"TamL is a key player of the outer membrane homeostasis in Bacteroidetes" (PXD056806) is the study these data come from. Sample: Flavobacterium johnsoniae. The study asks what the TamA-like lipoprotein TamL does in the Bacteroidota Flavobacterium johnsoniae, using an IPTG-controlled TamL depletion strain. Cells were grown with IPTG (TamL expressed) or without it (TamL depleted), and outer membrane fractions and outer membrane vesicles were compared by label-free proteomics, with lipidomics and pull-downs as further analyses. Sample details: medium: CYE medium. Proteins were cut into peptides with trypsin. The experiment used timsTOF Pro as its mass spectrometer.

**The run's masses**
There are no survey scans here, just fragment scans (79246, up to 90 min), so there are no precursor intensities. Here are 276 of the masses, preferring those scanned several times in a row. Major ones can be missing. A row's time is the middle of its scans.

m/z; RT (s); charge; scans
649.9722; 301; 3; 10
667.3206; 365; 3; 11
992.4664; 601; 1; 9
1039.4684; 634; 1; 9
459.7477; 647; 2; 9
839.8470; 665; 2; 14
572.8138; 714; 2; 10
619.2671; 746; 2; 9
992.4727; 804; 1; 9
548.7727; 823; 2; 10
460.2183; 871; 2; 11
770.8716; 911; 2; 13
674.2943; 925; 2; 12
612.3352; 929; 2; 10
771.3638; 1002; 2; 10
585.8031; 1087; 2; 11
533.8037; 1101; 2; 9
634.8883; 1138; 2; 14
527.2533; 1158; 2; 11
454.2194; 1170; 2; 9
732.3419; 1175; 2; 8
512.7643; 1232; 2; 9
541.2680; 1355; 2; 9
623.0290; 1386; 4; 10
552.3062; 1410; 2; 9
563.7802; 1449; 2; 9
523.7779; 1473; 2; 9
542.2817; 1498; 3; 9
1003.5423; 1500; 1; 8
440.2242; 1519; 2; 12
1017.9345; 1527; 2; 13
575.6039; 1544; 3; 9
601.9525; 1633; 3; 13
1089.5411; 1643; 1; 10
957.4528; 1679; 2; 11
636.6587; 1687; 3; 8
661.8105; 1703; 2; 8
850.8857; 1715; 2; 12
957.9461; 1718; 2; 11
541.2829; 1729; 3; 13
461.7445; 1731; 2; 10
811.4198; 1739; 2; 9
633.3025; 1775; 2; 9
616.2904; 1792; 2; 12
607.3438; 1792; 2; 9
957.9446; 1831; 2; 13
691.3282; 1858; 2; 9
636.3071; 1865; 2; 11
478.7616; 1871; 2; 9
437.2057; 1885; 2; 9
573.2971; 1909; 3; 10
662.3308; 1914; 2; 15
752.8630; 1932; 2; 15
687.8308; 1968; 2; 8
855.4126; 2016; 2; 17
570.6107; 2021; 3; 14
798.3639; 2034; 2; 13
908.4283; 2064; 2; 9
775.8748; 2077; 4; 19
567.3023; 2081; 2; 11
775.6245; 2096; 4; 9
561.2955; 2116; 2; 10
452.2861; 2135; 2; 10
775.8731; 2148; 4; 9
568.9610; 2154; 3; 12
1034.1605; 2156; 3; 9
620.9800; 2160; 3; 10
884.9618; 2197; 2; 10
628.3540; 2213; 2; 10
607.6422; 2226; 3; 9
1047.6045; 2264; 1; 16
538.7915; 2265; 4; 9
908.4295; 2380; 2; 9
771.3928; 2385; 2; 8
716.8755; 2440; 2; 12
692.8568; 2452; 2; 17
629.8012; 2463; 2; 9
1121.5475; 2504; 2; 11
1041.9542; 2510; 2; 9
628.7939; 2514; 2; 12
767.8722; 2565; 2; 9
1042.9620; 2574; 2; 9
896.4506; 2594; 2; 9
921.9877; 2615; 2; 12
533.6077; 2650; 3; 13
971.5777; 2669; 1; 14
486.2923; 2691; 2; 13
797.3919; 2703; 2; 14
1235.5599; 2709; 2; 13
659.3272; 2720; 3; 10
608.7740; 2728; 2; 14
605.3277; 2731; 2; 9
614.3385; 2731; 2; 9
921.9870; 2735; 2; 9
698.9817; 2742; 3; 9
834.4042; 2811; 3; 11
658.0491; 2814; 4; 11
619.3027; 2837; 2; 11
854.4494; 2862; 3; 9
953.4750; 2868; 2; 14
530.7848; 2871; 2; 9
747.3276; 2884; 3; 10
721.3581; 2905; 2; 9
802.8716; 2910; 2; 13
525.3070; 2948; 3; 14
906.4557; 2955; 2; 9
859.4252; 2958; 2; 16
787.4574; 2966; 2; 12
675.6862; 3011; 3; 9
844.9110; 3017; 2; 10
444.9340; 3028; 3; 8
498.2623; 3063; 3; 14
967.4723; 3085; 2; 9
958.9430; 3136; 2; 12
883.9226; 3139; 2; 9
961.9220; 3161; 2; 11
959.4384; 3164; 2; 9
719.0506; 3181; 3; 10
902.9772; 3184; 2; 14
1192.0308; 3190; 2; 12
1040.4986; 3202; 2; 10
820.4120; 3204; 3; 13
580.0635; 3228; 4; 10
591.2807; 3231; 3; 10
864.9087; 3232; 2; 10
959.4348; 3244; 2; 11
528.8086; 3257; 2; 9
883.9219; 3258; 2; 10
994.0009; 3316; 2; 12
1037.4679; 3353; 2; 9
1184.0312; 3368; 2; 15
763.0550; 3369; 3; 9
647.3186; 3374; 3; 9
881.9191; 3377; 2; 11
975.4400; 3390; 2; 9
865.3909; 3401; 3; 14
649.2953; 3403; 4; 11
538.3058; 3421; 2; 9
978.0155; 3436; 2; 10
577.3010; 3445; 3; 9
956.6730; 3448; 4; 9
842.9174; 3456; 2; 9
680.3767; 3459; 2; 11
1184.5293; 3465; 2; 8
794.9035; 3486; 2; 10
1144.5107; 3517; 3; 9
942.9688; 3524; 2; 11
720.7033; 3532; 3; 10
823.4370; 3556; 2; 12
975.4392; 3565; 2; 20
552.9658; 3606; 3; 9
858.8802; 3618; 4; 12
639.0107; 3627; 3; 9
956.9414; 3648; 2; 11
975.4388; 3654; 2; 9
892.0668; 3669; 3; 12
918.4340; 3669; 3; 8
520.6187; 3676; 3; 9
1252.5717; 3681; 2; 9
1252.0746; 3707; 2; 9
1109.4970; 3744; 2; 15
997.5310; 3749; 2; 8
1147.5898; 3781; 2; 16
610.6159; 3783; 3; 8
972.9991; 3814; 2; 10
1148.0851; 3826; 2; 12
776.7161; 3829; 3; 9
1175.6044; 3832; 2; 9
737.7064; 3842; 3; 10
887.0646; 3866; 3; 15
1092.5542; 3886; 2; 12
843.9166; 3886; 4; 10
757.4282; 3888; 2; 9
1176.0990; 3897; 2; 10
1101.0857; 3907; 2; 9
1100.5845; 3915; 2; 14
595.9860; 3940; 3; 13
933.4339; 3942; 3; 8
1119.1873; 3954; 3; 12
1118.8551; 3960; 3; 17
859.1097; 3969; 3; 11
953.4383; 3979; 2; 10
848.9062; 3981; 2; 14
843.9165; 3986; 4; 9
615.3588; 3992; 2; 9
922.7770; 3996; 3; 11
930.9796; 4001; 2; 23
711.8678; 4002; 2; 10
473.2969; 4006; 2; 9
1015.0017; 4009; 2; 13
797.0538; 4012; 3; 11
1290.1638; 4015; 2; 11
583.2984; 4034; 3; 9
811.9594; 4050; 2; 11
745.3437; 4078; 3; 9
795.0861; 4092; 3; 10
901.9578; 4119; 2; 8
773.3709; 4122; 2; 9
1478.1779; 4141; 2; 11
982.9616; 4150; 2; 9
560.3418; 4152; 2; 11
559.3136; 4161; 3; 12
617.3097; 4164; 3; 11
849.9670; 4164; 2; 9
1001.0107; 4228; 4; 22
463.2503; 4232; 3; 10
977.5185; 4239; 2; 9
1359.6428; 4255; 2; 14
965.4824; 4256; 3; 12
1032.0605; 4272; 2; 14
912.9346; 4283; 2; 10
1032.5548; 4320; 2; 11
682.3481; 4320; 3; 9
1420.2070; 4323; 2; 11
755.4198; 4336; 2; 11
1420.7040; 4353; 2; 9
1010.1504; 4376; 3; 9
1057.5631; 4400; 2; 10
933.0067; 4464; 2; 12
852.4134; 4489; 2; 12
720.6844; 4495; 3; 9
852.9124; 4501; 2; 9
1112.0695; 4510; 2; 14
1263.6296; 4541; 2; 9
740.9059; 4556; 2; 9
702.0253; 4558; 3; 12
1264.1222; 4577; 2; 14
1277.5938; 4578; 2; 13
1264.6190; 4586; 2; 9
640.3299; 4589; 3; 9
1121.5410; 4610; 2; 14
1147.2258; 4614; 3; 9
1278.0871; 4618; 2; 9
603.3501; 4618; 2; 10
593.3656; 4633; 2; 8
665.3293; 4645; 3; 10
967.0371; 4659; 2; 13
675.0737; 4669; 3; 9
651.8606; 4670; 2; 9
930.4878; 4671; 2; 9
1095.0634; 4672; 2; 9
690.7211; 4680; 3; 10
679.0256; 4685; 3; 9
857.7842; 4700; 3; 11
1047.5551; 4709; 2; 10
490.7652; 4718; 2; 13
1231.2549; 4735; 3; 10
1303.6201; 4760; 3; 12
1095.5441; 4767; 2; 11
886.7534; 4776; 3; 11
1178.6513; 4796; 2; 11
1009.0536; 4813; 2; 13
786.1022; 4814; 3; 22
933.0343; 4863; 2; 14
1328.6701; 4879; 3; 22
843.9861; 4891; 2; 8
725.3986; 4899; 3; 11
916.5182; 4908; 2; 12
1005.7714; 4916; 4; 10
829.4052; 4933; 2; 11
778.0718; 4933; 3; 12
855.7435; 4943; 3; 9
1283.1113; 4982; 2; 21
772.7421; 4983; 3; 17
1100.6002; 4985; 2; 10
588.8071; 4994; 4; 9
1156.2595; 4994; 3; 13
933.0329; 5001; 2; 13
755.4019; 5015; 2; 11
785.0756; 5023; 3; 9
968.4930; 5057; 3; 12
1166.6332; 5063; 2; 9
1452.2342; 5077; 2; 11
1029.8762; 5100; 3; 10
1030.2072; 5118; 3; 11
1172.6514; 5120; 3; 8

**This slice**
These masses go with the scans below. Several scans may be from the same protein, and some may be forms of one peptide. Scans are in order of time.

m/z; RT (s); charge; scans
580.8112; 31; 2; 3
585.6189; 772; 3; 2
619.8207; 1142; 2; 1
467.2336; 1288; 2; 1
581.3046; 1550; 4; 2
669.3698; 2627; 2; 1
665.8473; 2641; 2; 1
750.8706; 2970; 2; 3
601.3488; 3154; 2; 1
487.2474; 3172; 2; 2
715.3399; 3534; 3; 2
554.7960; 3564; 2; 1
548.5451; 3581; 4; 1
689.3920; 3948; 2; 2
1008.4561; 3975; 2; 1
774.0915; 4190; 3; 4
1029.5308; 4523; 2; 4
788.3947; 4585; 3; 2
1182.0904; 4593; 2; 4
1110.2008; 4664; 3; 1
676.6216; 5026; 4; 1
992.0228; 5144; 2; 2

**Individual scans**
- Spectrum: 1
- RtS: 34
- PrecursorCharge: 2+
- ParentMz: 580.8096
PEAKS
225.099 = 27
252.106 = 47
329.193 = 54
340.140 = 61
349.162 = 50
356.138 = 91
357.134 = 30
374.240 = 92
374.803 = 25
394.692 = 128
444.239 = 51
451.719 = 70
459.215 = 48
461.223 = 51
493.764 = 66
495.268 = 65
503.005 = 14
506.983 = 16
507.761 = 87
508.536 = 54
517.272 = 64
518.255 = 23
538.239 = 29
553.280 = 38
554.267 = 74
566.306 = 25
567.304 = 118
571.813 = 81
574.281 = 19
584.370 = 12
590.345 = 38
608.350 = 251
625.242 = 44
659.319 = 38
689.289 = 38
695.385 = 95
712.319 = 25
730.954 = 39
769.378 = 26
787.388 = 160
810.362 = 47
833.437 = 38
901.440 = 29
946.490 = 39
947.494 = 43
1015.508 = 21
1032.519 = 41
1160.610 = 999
Fragment matches:
y3 +NLK 374.240
y5 +PH 608.350
y6 +S 695.385
y8 +NH 946.490
b5 553.280
b7 +PH 787.388
b8 +N 901.440
b9++ +L 507.761
b7-H2O 769.378
prec-H2O++ 571.813
internal PHN 349.162
internal HSPH 459.215
y8 M+1 947.494
Top hit: TINHSPHNLK - 0.99
Source protein: Divalent metal cation transporter MntH (mntH, A5FLF3)

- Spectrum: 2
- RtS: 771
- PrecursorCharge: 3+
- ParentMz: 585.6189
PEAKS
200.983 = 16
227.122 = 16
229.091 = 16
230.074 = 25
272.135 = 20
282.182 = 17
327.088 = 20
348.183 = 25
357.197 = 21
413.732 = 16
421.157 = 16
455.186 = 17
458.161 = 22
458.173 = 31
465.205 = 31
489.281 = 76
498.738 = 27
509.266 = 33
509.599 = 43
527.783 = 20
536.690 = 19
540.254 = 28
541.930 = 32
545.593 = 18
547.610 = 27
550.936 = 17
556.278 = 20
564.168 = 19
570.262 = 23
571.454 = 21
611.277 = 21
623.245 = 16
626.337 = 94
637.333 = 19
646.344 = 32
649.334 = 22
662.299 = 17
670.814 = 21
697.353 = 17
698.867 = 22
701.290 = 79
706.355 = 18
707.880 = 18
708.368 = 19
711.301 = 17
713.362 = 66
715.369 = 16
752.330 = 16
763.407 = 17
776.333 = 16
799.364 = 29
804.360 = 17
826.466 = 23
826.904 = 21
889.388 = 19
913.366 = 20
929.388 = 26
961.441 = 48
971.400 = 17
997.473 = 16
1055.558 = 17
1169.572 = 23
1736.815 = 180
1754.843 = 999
Fragment matches:
y4 489.281
y5 +H 626.337
y6 +S 713.362
y7 +L 826.466
y7++ 413.732
y9++ +VE 527.783
y10 +D 1169.572
y11++ +K 649.334
y12++ +N 706.355
b2 +ND 230.074
b4 +NN 458.161
b6 +KD 701.290
b8 +VE 929.388
b8++ 465.205
y2-NH3 272.135
y6-H2O++ 348.183
y12-H2O++ 697.353
b3-NH3 327.088
prec 1754.843
Top hit: NDNNKDVELSHTVNR - 0.99
Source protein: TonB-dependent receptor (Fjoh_3901, A5FD15)

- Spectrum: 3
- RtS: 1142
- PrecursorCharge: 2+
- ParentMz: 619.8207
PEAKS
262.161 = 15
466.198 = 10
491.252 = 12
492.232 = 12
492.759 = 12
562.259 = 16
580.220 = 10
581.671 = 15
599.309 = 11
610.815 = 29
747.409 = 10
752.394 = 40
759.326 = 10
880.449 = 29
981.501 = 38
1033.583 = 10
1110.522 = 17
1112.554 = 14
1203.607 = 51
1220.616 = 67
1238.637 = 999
Fragment matches:
y4 492.232
y6 +FL 752.394
y7 +Q 880.449
y8 +T 981.501
y8++ 491.252
y9 +E 1110.522
b6 747.409
prec-H2O++ 610.815
prec 1238.637
Top hit: KETQFLTESR - 0.90
Source protein: TonB-dependent receptor (Fjoh_3901, A5FD15)

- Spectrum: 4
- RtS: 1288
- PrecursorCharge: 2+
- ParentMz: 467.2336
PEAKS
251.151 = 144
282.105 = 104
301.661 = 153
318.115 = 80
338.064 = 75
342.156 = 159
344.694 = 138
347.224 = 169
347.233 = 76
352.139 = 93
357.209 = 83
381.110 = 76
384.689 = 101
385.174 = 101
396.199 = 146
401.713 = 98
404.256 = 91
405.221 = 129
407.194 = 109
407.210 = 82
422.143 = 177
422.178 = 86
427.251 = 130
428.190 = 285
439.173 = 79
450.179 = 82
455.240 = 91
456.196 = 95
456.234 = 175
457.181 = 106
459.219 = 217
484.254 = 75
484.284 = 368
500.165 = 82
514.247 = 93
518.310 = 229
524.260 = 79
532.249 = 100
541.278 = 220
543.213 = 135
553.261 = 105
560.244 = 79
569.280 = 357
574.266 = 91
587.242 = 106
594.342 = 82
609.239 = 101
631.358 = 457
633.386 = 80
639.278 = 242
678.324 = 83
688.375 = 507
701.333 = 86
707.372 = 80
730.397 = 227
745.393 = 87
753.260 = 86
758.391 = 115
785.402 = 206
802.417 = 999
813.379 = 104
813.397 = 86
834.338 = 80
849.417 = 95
Fragment matches:
y3 +ISK 347.233
y4 +H 484.284
y5 +F 631.358
y6 +G 688.375
y6++ 344.694
y7 +N 802.417
y7++ 401.713
b4 450.179
b5 +H 587.242
y7-NH3 785.402
b6-NH3++ 342.156
b7-H2O++ 385.174
internal GFHI 455.240
internal NGFH 456.196
Top hit: MNGFHISK - 0.99
Source protein: Divalent metal cation transporter MntH (mntH, A5FLF3)

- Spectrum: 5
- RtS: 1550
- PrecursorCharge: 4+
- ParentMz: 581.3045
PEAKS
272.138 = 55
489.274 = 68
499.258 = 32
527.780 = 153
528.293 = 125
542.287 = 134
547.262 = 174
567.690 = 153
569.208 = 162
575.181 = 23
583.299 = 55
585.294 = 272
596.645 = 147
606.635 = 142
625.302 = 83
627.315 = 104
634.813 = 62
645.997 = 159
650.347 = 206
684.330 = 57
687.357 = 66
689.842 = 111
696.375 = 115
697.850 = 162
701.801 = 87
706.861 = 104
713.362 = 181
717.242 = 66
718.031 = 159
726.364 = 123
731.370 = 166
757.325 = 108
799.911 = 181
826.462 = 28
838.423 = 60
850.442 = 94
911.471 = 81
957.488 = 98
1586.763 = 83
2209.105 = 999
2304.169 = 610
Compared with scan 2, the neutral mass is about 567.35 Da heavier. Shared peaks include that scan's y4, y6, y7 and y9++.
Fragment matches:
y4 489.274
y6 +SH 713.362
y7 +L 826.462
y9++ +VE 527.780
y10++ +D 585.294
y19+++ 718.031
y20 +G 2209.105
b9 911.471
b12++ +NKD 634.813
y2-NH3 272.138
y12-NH3++ 697.850
internal LRND 499.258
Top hit: LGAGLRNDNNKDVELSHTVNR - 0.90
Source protein: TonB-dependent receptor (Fjoh_3901, A5FD15)

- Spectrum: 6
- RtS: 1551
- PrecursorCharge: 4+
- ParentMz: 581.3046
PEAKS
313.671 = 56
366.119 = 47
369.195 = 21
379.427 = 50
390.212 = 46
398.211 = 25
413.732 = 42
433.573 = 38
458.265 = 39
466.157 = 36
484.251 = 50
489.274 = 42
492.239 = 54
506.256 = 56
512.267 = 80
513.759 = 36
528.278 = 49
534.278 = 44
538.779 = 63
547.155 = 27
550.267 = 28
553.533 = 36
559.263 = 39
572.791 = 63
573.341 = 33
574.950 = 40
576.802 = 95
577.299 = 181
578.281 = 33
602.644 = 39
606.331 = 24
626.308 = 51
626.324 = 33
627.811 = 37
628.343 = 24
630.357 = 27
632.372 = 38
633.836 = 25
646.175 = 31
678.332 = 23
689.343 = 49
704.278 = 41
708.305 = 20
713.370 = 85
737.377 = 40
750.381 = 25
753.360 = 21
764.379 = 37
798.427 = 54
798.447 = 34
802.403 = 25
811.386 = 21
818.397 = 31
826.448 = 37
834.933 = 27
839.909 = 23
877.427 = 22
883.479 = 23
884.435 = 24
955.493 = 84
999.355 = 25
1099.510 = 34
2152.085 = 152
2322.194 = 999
The same precursor as scan 5 and at about the same time. The peaks in common include that scan's y4, y6 and y7.
Fragment matches:
y4 489.274
y5++ +H 313.671
y6 +S 713.370
y7 +L 826.448
y7++ 413.732
y8 +E 955.493
y19 2152.085
y19++++ 538.779
b11++ 577.299
b8-H2O++ 390.212
b12-NH3++ 626.308
prec-H2O++++ 576.802
prec 2322.194
Top hit: LGAGLRNDNNKDVELSHTVNR - 0.90
Source protein: TonB-dependent receptor (Fjoh_3901, A5FD15)

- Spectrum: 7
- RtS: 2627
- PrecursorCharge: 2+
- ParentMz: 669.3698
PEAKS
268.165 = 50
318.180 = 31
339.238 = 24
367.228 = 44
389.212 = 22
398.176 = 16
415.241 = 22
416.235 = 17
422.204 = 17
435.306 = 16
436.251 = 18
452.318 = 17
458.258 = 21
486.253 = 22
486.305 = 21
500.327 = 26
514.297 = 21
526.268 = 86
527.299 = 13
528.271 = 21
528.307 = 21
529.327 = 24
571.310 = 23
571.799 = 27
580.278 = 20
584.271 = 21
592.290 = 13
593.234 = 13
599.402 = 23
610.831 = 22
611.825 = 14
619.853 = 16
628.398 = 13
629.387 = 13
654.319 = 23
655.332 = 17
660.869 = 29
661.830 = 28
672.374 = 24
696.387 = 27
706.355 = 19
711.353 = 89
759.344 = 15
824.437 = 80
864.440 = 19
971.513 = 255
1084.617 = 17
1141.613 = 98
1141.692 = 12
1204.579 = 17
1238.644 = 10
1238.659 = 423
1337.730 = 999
Fragment matches:
y4 318.180
y5 +A 389.212
y6 +H 526.268
y7 +Q 654.319
y8 +G 711.353
y9 +I 824.437
y10 +F 971.513
y10++ 486.253
y12 +GL 1141.613
y12++ 571.310
y13 +P 1238.659
b4 367.228
b5 +F 514.297
a4 339.238
a5 486.305
prec-NH3++ 660.869
prec 1337.730
internal PGL 268.165
Top hit: VPGLFIGQHAGGGK - 0.99
Source protein: TonB-dependent receptor (Fjoh_3901, A5FD15)

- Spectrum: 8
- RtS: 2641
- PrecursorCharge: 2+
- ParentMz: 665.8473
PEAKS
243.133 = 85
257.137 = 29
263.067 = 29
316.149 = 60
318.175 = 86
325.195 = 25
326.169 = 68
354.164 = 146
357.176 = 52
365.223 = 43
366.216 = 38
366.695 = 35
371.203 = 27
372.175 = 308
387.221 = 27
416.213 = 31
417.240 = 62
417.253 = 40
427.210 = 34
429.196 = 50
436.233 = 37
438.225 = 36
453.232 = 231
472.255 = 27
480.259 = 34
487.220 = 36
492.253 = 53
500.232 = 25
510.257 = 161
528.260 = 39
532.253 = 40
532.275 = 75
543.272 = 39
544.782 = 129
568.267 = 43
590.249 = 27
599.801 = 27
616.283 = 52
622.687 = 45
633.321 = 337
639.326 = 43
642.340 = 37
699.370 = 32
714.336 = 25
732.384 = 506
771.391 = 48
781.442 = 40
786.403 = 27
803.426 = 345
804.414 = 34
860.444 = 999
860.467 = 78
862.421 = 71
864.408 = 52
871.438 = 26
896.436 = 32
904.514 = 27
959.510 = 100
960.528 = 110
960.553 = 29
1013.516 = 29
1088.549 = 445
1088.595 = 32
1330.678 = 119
Fragment matches:
y3 +NGK 318.175
y4 +V 417.240
y5 +D 532.275
y6 +T 633.321
y7 +V 732.384
y7++ 366.695
y8 +A 803.426
y9 +G 860.444
y10 +V 959.510
y10++ 480.259
y11 +E 1088.549
y11++ 544.782
b2 +EL 243.133
b3 +E 372.175
b5 +VG 528.260
b10 1013.516
y6-NH3 616.283
y8-NH3 786.403
b3-H2O 354.164
b4-H2O 453.232
b5-H2O 510.257
b9-H2O 896.436
prec 1330.678
internal VTD 316.149
internal EVGA 357.176
Top hit: ELEVGAVTDVNGK - 0.99
Source protein: TonB-dependent receptor, plug (Fjoh_0150, A5FNN2)

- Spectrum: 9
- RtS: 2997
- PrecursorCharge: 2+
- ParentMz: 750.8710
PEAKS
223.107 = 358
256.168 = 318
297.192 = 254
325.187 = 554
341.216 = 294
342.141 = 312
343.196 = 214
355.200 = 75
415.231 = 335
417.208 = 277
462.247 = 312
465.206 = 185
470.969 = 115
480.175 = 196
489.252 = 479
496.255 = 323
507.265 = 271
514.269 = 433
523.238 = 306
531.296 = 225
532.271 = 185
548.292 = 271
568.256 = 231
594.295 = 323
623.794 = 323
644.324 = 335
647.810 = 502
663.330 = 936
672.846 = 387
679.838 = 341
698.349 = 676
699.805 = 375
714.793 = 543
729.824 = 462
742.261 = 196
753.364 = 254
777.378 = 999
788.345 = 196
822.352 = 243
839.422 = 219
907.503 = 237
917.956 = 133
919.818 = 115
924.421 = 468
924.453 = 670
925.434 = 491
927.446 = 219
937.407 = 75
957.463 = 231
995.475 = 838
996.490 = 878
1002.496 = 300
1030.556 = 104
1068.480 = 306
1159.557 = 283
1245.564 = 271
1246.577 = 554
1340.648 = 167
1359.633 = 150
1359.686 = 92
Fragment matches:
y6 663.330
y7 +N 777.378
y8 +F 924.453
y9 +A 995.475
y11 +SY 1245.564
y12++ +L 679.838
b3 +AAL 256.168
b4 +S 343.196
y12-H2O 1340.648
b4-H2O 325.187
Top hit: AALSYAFNDNTSVK - 0.99
Source protein: TonB-dependent receptor, plug (Fjoh_0150, A5FNN2)

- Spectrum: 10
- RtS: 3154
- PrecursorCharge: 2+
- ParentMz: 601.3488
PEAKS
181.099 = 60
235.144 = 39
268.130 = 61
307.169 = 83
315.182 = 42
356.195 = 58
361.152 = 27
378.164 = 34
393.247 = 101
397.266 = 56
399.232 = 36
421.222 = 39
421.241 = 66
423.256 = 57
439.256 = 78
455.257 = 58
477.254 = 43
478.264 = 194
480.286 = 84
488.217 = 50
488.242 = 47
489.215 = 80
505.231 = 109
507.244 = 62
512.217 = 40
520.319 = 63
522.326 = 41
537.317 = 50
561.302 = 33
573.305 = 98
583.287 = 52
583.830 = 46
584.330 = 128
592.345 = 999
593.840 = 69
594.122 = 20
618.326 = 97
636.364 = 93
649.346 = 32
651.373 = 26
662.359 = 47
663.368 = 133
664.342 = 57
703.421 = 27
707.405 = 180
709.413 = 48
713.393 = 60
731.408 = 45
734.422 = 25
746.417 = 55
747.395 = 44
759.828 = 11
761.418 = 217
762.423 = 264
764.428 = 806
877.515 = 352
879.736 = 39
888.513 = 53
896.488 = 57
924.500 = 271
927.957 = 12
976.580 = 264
Fragment matches:
y3 +YIK 423.256
y4 +V 522.326
y5 +N 636.364
y6 +A 707.405
y7 +G 764.428
y8 +I 877.515
y8++ 439.256
y9 +V 976.580
y10++ +P 537.317
y7-NH3 747.395
y9-NH3++ 480.286
b4-NH3 421.241
b5-NH3 478.264
b7-H2O 662.359
b8-H2O 761.418
b8-NH3 762.423
b9-H2O 924.500
prec-H2O++ 592.345
Top hit: QPVIGANVYIK - 0.99
Source protein: TonB-dependent receptor, plug (Fjoh_0150, A5FNN2)

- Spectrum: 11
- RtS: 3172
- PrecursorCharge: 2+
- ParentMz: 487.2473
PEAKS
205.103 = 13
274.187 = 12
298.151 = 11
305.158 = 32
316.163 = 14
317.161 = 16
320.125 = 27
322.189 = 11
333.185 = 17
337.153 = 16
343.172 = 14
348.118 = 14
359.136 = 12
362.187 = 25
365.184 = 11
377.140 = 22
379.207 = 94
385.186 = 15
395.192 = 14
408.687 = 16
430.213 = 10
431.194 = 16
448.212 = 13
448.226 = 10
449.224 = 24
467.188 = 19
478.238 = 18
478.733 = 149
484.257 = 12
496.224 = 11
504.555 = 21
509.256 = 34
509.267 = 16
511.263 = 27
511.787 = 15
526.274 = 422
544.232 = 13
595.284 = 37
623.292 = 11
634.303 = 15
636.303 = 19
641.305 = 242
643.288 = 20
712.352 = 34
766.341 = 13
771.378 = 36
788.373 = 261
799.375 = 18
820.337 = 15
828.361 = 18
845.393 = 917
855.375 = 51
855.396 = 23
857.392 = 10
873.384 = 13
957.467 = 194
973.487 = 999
Fragment matches:
y2 +FR 322.189
y3 +G 379.207
y4 +F 526.274
y5 +D 641.305
y6 +F 788.373
y7 +G 845.393
b4 448.226
b5 +F 595.284
b5++ 298.151
b7 +GF 799.375
y2-NH3 305.158
y3-NH3 362.187
y4-NH3 509.256
y5-H2O 623.292
y7-NH3 828.361
b3-NH3 316.163
b4-H2O 430.213
b4-NH3 431.194
b6-H2O 634.303
a7 771.378
prec-H2O++ 478.238
prec-NH3++ 478.733
prec 973.487
internal GFD 320.125
Top hit: KGFDFGFR - 0.99
Source protein: TonB-dependent receptor (Fjoh_3901, A5FD15)

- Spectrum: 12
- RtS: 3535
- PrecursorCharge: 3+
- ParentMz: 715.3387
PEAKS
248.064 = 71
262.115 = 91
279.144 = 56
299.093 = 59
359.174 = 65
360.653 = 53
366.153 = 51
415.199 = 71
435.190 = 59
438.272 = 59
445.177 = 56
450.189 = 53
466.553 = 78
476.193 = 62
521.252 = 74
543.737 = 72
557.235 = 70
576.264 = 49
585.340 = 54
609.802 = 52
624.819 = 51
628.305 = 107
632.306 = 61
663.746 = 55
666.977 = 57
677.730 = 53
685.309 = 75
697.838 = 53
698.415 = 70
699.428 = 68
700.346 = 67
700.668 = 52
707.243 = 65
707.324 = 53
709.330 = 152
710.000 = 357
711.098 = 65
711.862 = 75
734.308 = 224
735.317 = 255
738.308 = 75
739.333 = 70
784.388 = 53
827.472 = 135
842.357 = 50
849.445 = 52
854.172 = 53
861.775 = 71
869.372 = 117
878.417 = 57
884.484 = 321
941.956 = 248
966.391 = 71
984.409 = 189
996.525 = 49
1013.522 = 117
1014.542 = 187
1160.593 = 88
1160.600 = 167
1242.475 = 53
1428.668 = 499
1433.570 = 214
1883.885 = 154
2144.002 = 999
Fragment matches:
y3 +YKK 438.272
y4 +F 585.340
y5 +L 698.415
y6 +E 827.472
y7 +G 884.484
y8 +E 1013.522
y9 +F 1160.600
y15++ 941.956
y15+++ 628.305
b2 +NF 262.115
b6 734.308
b8 +YS 984.409
y14-NH3++ 869.372
b8-H2O 966.391
b9-H2O++ 557.235
prec-H2O+++ 709.330
prec 2144.002
Top hit: NFKDNDYSFEGELFYKK - 0.99
Source protein: TonB-dependent receptor, plug (Fjoh_0150, A5FNN2)

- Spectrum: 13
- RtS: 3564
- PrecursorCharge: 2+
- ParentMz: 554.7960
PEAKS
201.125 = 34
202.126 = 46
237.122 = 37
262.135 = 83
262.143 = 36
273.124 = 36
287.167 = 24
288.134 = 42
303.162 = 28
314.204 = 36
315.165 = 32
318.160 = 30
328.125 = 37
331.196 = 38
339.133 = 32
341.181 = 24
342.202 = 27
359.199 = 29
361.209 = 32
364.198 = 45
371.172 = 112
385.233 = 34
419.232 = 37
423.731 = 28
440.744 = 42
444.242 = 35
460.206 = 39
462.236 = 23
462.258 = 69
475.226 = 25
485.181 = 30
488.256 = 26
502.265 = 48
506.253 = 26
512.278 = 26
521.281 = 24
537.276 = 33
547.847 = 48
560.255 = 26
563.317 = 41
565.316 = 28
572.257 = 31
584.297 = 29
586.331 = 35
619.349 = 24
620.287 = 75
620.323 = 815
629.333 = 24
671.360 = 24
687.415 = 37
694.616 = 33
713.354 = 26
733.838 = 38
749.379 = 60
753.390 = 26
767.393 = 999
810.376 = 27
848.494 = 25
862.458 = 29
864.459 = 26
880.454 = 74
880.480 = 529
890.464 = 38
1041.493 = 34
Fragment matches:
y2 +DK 262.143
y3 +V 361.209
y4 +T 462.258
y6 +GT 620.323
y7 +F 767.393
y8 +L 880.480
y8++ 440.744
b3 +DIL 342.202
y4-H2O 444.242
y7-H2O 749.379
y8-H2O 862.458
b6-H2O 629.333
a2 201.125
a3 314.204
internal LFGT 419.232
Top hit: DILFGTTVDK - 0.70; else DLLFGTTVDK - 0.25
The I/L forms fit the peaks equally well.
Source protein: Divalent metal cation transporter MntH (mntH, A5FLF3)

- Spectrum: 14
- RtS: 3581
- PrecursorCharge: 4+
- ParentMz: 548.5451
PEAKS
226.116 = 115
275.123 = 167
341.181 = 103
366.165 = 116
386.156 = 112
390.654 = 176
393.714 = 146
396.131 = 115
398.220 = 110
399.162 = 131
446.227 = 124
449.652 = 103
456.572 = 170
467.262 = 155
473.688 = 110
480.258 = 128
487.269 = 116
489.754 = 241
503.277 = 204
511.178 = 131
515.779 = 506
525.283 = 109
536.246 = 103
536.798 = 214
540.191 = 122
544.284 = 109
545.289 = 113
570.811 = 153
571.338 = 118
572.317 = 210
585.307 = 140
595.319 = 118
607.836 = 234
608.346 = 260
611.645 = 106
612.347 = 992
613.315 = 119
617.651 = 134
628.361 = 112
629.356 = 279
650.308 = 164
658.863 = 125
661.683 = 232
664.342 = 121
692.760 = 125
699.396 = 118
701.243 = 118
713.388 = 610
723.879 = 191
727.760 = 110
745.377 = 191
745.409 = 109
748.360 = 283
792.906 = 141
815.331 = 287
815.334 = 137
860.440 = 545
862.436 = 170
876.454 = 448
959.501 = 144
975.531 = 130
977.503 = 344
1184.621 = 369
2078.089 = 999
Fragment matches:
y5 612.347
y6 +T 713.388
y7 +Y 876.454
y8 +T 977.503
y13++ 723.879
y18 2078.089
b5 608.346
b6 +H 745.409
b8++ +LD 487.269
b9++ +V 536.798
b10++ +A 572.317
b11++ +A 607.836
y3-H2O 341.181
y5-NH3 595.319
y8-H2O 959.501
y8-H2O++ 480.258
prec-NH3++++ 544.284
internal HH 275.123
internal TYT 366.165
internal LFH 398.220
Top hit: LPLFHHLDVAATYTPRPDK - 0.99
Source protein: TonB-dependent receptor, plug (Fjoh_0150, A5FNN2)

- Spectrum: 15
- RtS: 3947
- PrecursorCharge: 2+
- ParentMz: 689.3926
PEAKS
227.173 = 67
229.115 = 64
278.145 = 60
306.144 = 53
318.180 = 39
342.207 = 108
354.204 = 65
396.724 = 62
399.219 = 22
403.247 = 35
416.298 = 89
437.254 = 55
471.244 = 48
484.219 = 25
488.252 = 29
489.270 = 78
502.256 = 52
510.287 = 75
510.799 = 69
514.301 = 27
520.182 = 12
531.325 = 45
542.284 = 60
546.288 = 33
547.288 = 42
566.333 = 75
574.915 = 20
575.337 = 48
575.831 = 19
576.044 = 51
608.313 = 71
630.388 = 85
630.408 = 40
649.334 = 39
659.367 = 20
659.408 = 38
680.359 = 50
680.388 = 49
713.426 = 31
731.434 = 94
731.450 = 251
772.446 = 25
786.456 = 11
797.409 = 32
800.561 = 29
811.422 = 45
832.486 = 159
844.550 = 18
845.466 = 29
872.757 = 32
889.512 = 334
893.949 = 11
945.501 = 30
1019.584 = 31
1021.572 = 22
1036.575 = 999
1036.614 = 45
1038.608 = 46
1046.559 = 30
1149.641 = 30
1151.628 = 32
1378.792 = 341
Fragment matches:
y3 +KLR 416.298
y4 +D 531.325
y5 +V 630.388
y6 +T 731.434
y7 +T 832.486
y8 +G 889.512
y9 +F 1036.575
y10 +L 1149.641
y10++ 575.337
b2 +DI 229.115
b3 +L 342.207
b4 +F 489.270
b5 +G 546.288
y4-NH3 514.301
y6-H2O 713.426
y9-NH3++ 510.287
y10-H2O++ 566.333
prec-H2O++ 680.388
internal IL 227.173
internal FGT 306.144
internal LFG 318.180
Top hit: DILFGTTVDKLR - 0.70; else DLLFGTTVDKLR - 0.25
The I/L forms fit the peaks equally well.
Source protein: Divalent metal cation transporter MntH (mntH, A5FLF3)

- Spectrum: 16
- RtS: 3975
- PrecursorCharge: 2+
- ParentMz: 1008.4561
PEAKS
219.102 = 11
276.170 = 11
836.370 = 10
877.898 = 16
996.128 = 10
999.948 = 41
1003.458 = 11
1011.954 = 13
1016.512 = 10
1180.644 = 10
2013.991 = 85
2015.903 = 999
Fragment matches:
y14++ 877.898
prec-NH3++ 999.948
prec 2015.903
Top hit: NFKDNDYSFEGELFYK - 0.60
Source protein: TonB-dependent receptor, plug (Fjoh_0150, A5FNN2), if the peptide is right

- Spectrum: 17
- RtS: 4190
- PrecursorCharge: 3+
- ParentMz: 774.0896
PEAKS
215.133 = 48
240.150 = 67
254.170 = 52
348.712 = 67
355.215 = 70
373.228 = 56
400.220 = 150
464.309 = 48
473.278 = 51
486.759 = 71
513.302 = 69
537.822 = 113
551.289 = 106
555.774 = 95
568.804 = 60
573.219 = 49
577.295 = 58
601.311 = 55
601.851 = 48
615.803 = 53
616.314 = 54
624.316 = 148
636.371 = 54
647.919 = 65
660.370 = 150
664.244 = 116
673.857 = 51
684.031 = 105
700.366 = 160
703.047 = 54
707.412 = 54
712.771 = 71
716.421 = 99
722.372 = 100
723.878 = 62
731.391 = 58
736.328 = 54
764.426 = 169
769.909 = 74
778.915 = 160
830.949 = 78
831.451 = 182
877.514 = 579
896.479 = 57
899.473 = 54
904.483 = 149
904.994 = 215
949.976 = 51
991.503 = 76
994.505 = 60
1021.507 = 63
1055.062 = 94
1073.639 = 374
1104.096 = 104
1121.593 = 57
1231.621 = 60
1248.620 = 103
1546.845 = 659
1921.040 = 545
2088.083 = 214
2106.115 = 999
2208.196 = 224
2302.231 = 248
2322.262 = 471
Against scan 10, this peptide measures about 1118.56 Da heavier. Recurring here: scan 10's y5, y6, y7 and y8.
Fragment matches:
y5 636.371
y6 +A 707.412
y7 +G 764.426
y8 +I 877.514
y10 +PV 1073.639
y15++ 830.949
y16++ +F 904.483
y17 +I 1921.040
y19 +GQ 2106.115
y20++ +T 1104.096
b4 400.220
b5 +I 513.302
b6 +F 660.370
b11++ 624.316
b13++ +PV 722.372
b14++ +I 778.915
y19-H2O 2088.083
b10-H2O++ 551.289
b11-NH3++ 615.803
b14-H2O++ 769.909
Top hit: LTGQIFDDTKQPVIGANVYIK - 0.99
Source protein: TonB-dependent receptor, plug (Fjoh_0150, A5FNN2)

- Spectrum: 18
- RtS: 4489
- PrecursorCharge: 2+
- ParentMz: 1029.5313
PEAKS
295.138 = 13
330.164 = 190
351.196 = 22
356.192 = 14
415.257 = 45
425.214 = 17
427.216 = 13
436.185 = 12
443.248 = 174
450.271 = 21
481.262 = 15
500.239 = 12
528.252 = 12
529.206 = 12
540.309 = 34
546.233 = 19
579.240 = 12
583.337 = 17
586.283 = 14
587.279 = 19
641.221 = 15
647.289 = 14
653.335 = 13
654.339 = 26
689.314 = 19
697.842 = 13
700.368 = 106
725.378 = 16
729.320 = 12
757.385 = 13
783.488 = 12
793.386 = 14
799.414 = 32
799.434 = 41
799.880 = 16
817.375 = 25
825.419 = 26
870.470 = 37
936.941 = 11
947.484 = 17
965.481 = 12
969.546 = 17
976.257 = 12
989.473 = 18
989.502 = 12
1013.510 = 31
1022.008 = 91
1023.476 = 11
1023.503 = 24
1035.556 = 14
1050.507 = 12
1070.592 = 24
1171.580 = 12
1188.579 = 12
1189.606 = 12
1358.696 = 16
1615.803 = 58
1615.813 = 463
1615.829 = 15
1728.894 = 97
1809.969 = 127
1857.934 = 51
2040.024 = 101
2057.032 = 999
Fragment matches:
y3 +GFK 351.196
y4 +V 450.271
y6 +SY 700.368
y7 +V 799.434
y8 +A 870.470
y9 +V 969.546
y10 +T 1070.592
y15 1615.813
y16 +I 1728.894
y17 +E 1857.934
b3 +SIE 330.164
b4 +I 443.248
b5 +P 540.309
b6 +N 654.339
b8 +GN 825.419
b11 +YTV 1188.579
b13 +AV 1358.696
y15-H2O++ 799.414
b11-NH3 1171.580
a4 415.257
internal GNYT 436.185
internal PNGNY 546.233
Top hit: SIEIPNGNYTVAVSYVGFK - 0.99
Source protein: TonB-dependent receptor, plug (Fjoh_0150, A5FNN2)

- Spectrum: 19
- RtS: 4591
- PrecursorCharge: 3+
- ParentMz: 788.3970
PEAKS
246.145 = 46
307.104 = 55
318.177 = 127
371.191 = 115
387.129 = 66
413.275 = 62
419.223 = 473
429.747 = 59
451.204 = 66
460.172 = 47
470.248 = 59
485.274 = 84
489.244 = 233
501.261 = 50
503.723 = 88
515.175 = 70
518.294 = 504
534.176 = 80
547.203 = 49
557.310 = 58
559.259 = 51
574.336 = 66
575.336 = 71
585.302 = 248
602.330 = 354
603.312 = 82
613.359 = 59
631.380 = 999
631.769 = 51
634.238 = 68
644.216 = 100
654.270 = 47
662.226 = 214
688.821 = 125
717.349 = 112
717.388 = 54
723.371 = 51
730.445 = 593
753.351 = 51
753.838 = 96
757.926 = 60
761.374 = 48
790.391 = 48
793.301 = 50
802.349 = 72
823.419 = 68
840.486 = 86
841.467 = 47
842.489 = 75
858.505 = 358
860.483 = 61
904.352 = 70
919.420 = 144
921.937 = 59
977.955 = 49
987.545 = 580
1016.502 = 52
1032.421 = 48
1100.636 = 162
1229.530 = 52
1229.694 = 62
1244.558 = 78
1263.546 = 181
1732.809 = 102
Fragment matches:
y3 +GNK 318.177
y4 +T 419.223
y5 +V 518.294
y6 +I 631.380
y7 +V 730.445
y8 +Q 858.505
y9 +E 987.545
y10 +L 1100.636
y11 +E 1229.694
b4 489.244
b5 +I 602.330
b6 +D 717.349
b8 +SD 919.420
b11 +SQE 1263.546
b15 1732.809
y5-NH3 501.261
y6-H2O 613.359
y8-H2O 840.486
y8-NH3 841.467
y9-H2O++ 485.274
b5-NH3 585.302
a5 574.336
internal QEL 371.191
internal VIVT 413.275
Top hit: INFNIDSDSQELEQVIVTGNK - 0.99
Source protein: TonB-dependent receptor, plug (Fjoh_0150, A5FNN2)

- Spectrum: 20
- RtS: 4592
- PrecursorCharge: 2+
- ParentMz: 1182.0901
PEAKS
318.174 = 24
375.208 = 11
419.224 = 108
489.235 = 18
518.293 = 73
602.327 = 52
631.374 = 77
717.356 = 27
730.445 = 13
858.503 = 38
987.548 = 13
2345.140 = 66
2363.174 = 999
Same neutral mass as scan 19, in a different charge state and at about the same time. Shared peaks include scan 19's b6, y3, y4, y5, y6, y7, y8 and y9.
Fragment matches:
y3 +GNK 318.174
y4 +T 419.224
y5 +V 518.293
y6 +I 631.374
y7 +V 730.445
y8 +Q 858.503
y9 +E 987.548
b5 602.327
b6 +D 717.356
prec 2363.174
Top hit: INFNIDSDSQELEQVIVTGNK - 0.99
Source protein: TonB-dependent receptor, plug (Fjoh_0150, A5FNN2)

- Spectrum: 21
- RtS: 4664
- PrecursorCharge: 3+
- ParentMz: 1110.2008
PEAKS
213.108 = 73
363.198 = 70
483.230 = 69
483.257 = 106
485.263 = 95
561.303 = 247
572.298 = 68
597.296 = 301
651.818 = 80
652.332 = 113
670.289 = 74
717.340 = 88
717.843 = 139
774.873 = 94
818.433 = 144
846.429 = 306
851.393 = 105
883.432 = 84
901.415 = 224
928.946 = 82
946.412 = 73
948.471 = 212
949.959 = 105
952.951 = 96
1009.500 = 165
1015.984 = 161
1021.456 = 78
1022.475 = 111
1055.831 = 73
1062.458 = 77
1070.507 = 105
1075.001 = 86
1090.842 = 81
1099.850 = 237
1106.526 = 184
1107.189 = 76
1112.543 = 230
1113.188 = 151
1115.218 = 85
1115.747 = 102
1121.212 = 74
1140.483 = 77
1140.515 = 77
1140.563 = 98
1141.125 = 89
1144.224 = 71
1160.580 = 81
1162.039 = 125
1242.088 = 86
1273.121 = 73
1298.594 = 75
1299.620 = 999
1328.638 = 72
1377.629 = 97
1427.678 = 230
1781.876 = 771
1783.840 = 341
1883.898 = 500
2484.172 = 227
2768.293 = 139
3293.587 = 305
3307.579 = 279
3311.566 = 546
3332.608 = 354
Fragment matches:
y7 901.415
y11 1299.620
y12 +Q 1427.678
y16 1781.876
y17++ +N 948.471
y21++ 1242.088
y24 +DGL 2768.293
b5 561.303
b8 +DGL 846.429
b9 +Y 1009.500
y19-NH3++ 1070.507
b17-H2O 1883.898
a3 363.198
internal PGTVQ 483.257
Top hit: INYGIDGLYYNFNPGTVQPTSIDSQFNYK - 0.90
Source protein: TonB-dependent receptor, plug (Fjoh_0150, A5FNN2)

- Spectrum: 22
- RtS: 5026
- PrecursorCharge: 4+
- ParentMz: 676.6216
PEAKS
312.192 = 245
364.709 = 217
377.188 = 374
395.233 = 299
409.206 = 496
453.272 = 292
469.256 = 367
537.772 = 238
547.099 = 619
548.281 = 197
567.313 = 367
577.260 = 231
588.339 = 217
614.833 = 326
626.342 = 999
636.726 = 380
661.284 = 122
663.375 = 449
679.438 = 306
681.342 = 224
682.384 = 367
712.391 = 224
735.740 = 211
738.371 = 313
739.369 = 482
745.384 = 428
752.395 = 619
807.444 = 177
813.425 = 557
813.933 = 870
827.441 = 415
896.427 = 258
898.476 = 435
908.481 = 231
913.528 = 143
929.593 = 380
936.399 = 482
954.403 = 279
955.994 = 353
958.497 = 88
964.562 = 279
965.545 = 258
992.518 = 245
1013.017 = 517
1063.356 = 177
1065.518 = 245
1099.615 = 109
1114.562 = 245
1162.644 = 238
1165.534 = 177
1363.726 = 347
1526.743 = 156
Fragment matches:
y13++ 682.384
y15++ +FD 813.425
y17++ +GL 898.476
y18++ +N[Deamidated] 955.994
y19++ +N 1013.017
b4 453.272
b6 +II 679.438
b9 +NN[Deamidated]G 965.545
y15++ M+1 813.933
Top hit: IIPEIINN[Deamidated]GLFDILVMGTHGHTGLK - 0.85
Source protein: Divalent metal cation transporter MntH (mntH, A5FLF3)

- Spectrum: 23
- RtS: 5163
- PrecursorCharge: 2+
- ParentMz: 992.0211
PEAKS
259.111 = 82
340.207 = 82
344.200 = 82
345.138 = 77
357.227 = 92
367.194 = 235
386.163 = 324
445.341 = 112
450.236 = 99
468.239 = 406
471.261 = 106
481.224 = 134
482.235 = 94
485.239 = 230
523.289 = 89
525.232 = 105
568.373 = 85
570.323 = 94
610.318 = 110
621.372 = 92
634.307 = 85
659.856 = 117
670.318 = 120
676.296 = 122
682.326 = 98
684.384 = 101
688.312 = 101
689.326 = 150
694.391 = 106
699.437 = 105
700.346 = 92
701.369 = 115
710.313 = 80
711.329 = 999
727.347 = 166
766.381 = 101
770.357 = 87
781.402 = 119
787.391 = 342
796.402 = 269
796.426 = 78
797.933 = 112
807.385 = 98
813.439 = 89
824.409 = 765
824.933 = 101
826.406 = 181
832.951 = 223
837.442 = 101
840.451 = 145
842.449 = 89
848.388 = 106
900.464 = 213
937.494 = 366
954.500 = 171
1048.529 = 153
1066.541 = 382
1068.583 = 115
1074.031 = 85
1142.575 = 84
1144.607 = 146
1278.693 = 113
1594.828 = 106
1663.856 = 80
Fragment matches: none
Top hit: none found

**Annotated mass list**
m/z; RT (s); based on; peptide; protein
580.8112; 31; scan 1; TINHSPHNLK; mntH
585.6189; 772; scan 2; NDNNKDVELSHTVNR; TonB-dependent receptor (A5FD15)
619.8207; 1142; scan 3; KETQFLTESR; TonB-dependent receptor (A5FD15)
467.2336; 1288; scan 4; MNGFHISK; mntH
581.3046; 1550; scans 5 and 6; LGAGLRNDNNKDVELSHTVNR; TonB-dependent receptor (A5FD15)
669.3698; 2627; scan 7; VPGLFIGQHAGGGK; TonB-dependent receptor (A5FD15)
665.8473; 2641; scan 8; ELEVGAVTDVNGK; TonB-dependent receptor, plug (A5FNN2)
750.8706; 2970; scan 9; AALSYAFNDNTSVK; TonB-dependent receptor, plug (A5FNN2)
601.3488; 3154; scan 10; QPVIGANVYIK; TonB-dependent receptor, plug (A5FNN2)
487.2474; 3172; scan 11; KGFDFGFR; TonB-dependent receptor (A5FD15)
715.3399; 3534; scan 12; NFKDNDYSFEGELFYKK; TonB-dependent receptor, plug (A5FNN2)
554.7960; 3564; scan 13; DILFGTTVDK (I or L uncertain); mntH
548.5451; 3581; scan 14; LPLFHHLDVAATYTPRPDK; TonB-dependent receptor, plug (A5FNN2)
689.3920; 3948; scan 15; DILFGTTVDKLR (I or L uncertain); mntH
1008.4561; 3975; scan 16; NFKDNDYSFEGELFYK (uncertain); TonB-dependent receptor, plug (A5FNN2), if the peptide is right
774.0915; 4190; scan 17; LTGQIFDDTKQPVIGANVYIK; TonB-dependent receptor, plug (A5FNN2)
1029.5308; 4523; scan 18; SIEIPNGNYTVAVSYVGFK; TonB-dependent receptor, plug (A5FNN2)
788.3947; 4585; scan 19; INFNIDSDSQELEQVIVTGNK; TonB-dependent receptor, plug (A5FNN2)
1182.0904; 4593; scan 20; INFNIDSDSQELEQVIVTGNK; TonB-dependent receptor, plug (A5FNN2)
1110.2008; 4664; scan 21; INYGIDGLYYNFNPGTVQPTSIDSQFNYK; TonB-dependent receptor, plug (A5FNN2)
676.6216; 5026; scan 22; IIPEIINN[Deamidated]GLFDILVMGTHGHTGLK; mntH
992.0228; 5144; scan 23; unlabelled; -

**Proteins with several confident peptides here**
- Scans 1, 4, 13, 15 and 22: 5 peptides of Divalent metal cation transporter MntH (mntH, A5FLF3). These scans cover residues 393-400, 469-478 and 575-611 of its 622 residues.
- Scans 2, 3, 5, 6, 7 and 11: 5 peptides of TonB-dependent receptor (Fjoh_3901, A5FD15). These scans cover residues 132-145, 410-430, 585-592 and 696-705 of its 734 residues.
- Scans 8, 9, 10, 12, 14, 17, 18, 19, 20 and 21: 9 peptides of TonB-dependent receptor, plug (Fjoh_0150, A5FNN2). These scans cover residues 110-143, 145-163, 177-197, 471-499, 587-600, 647-663 and 799-817 of its 872 residues. Scan 16 may belong here too.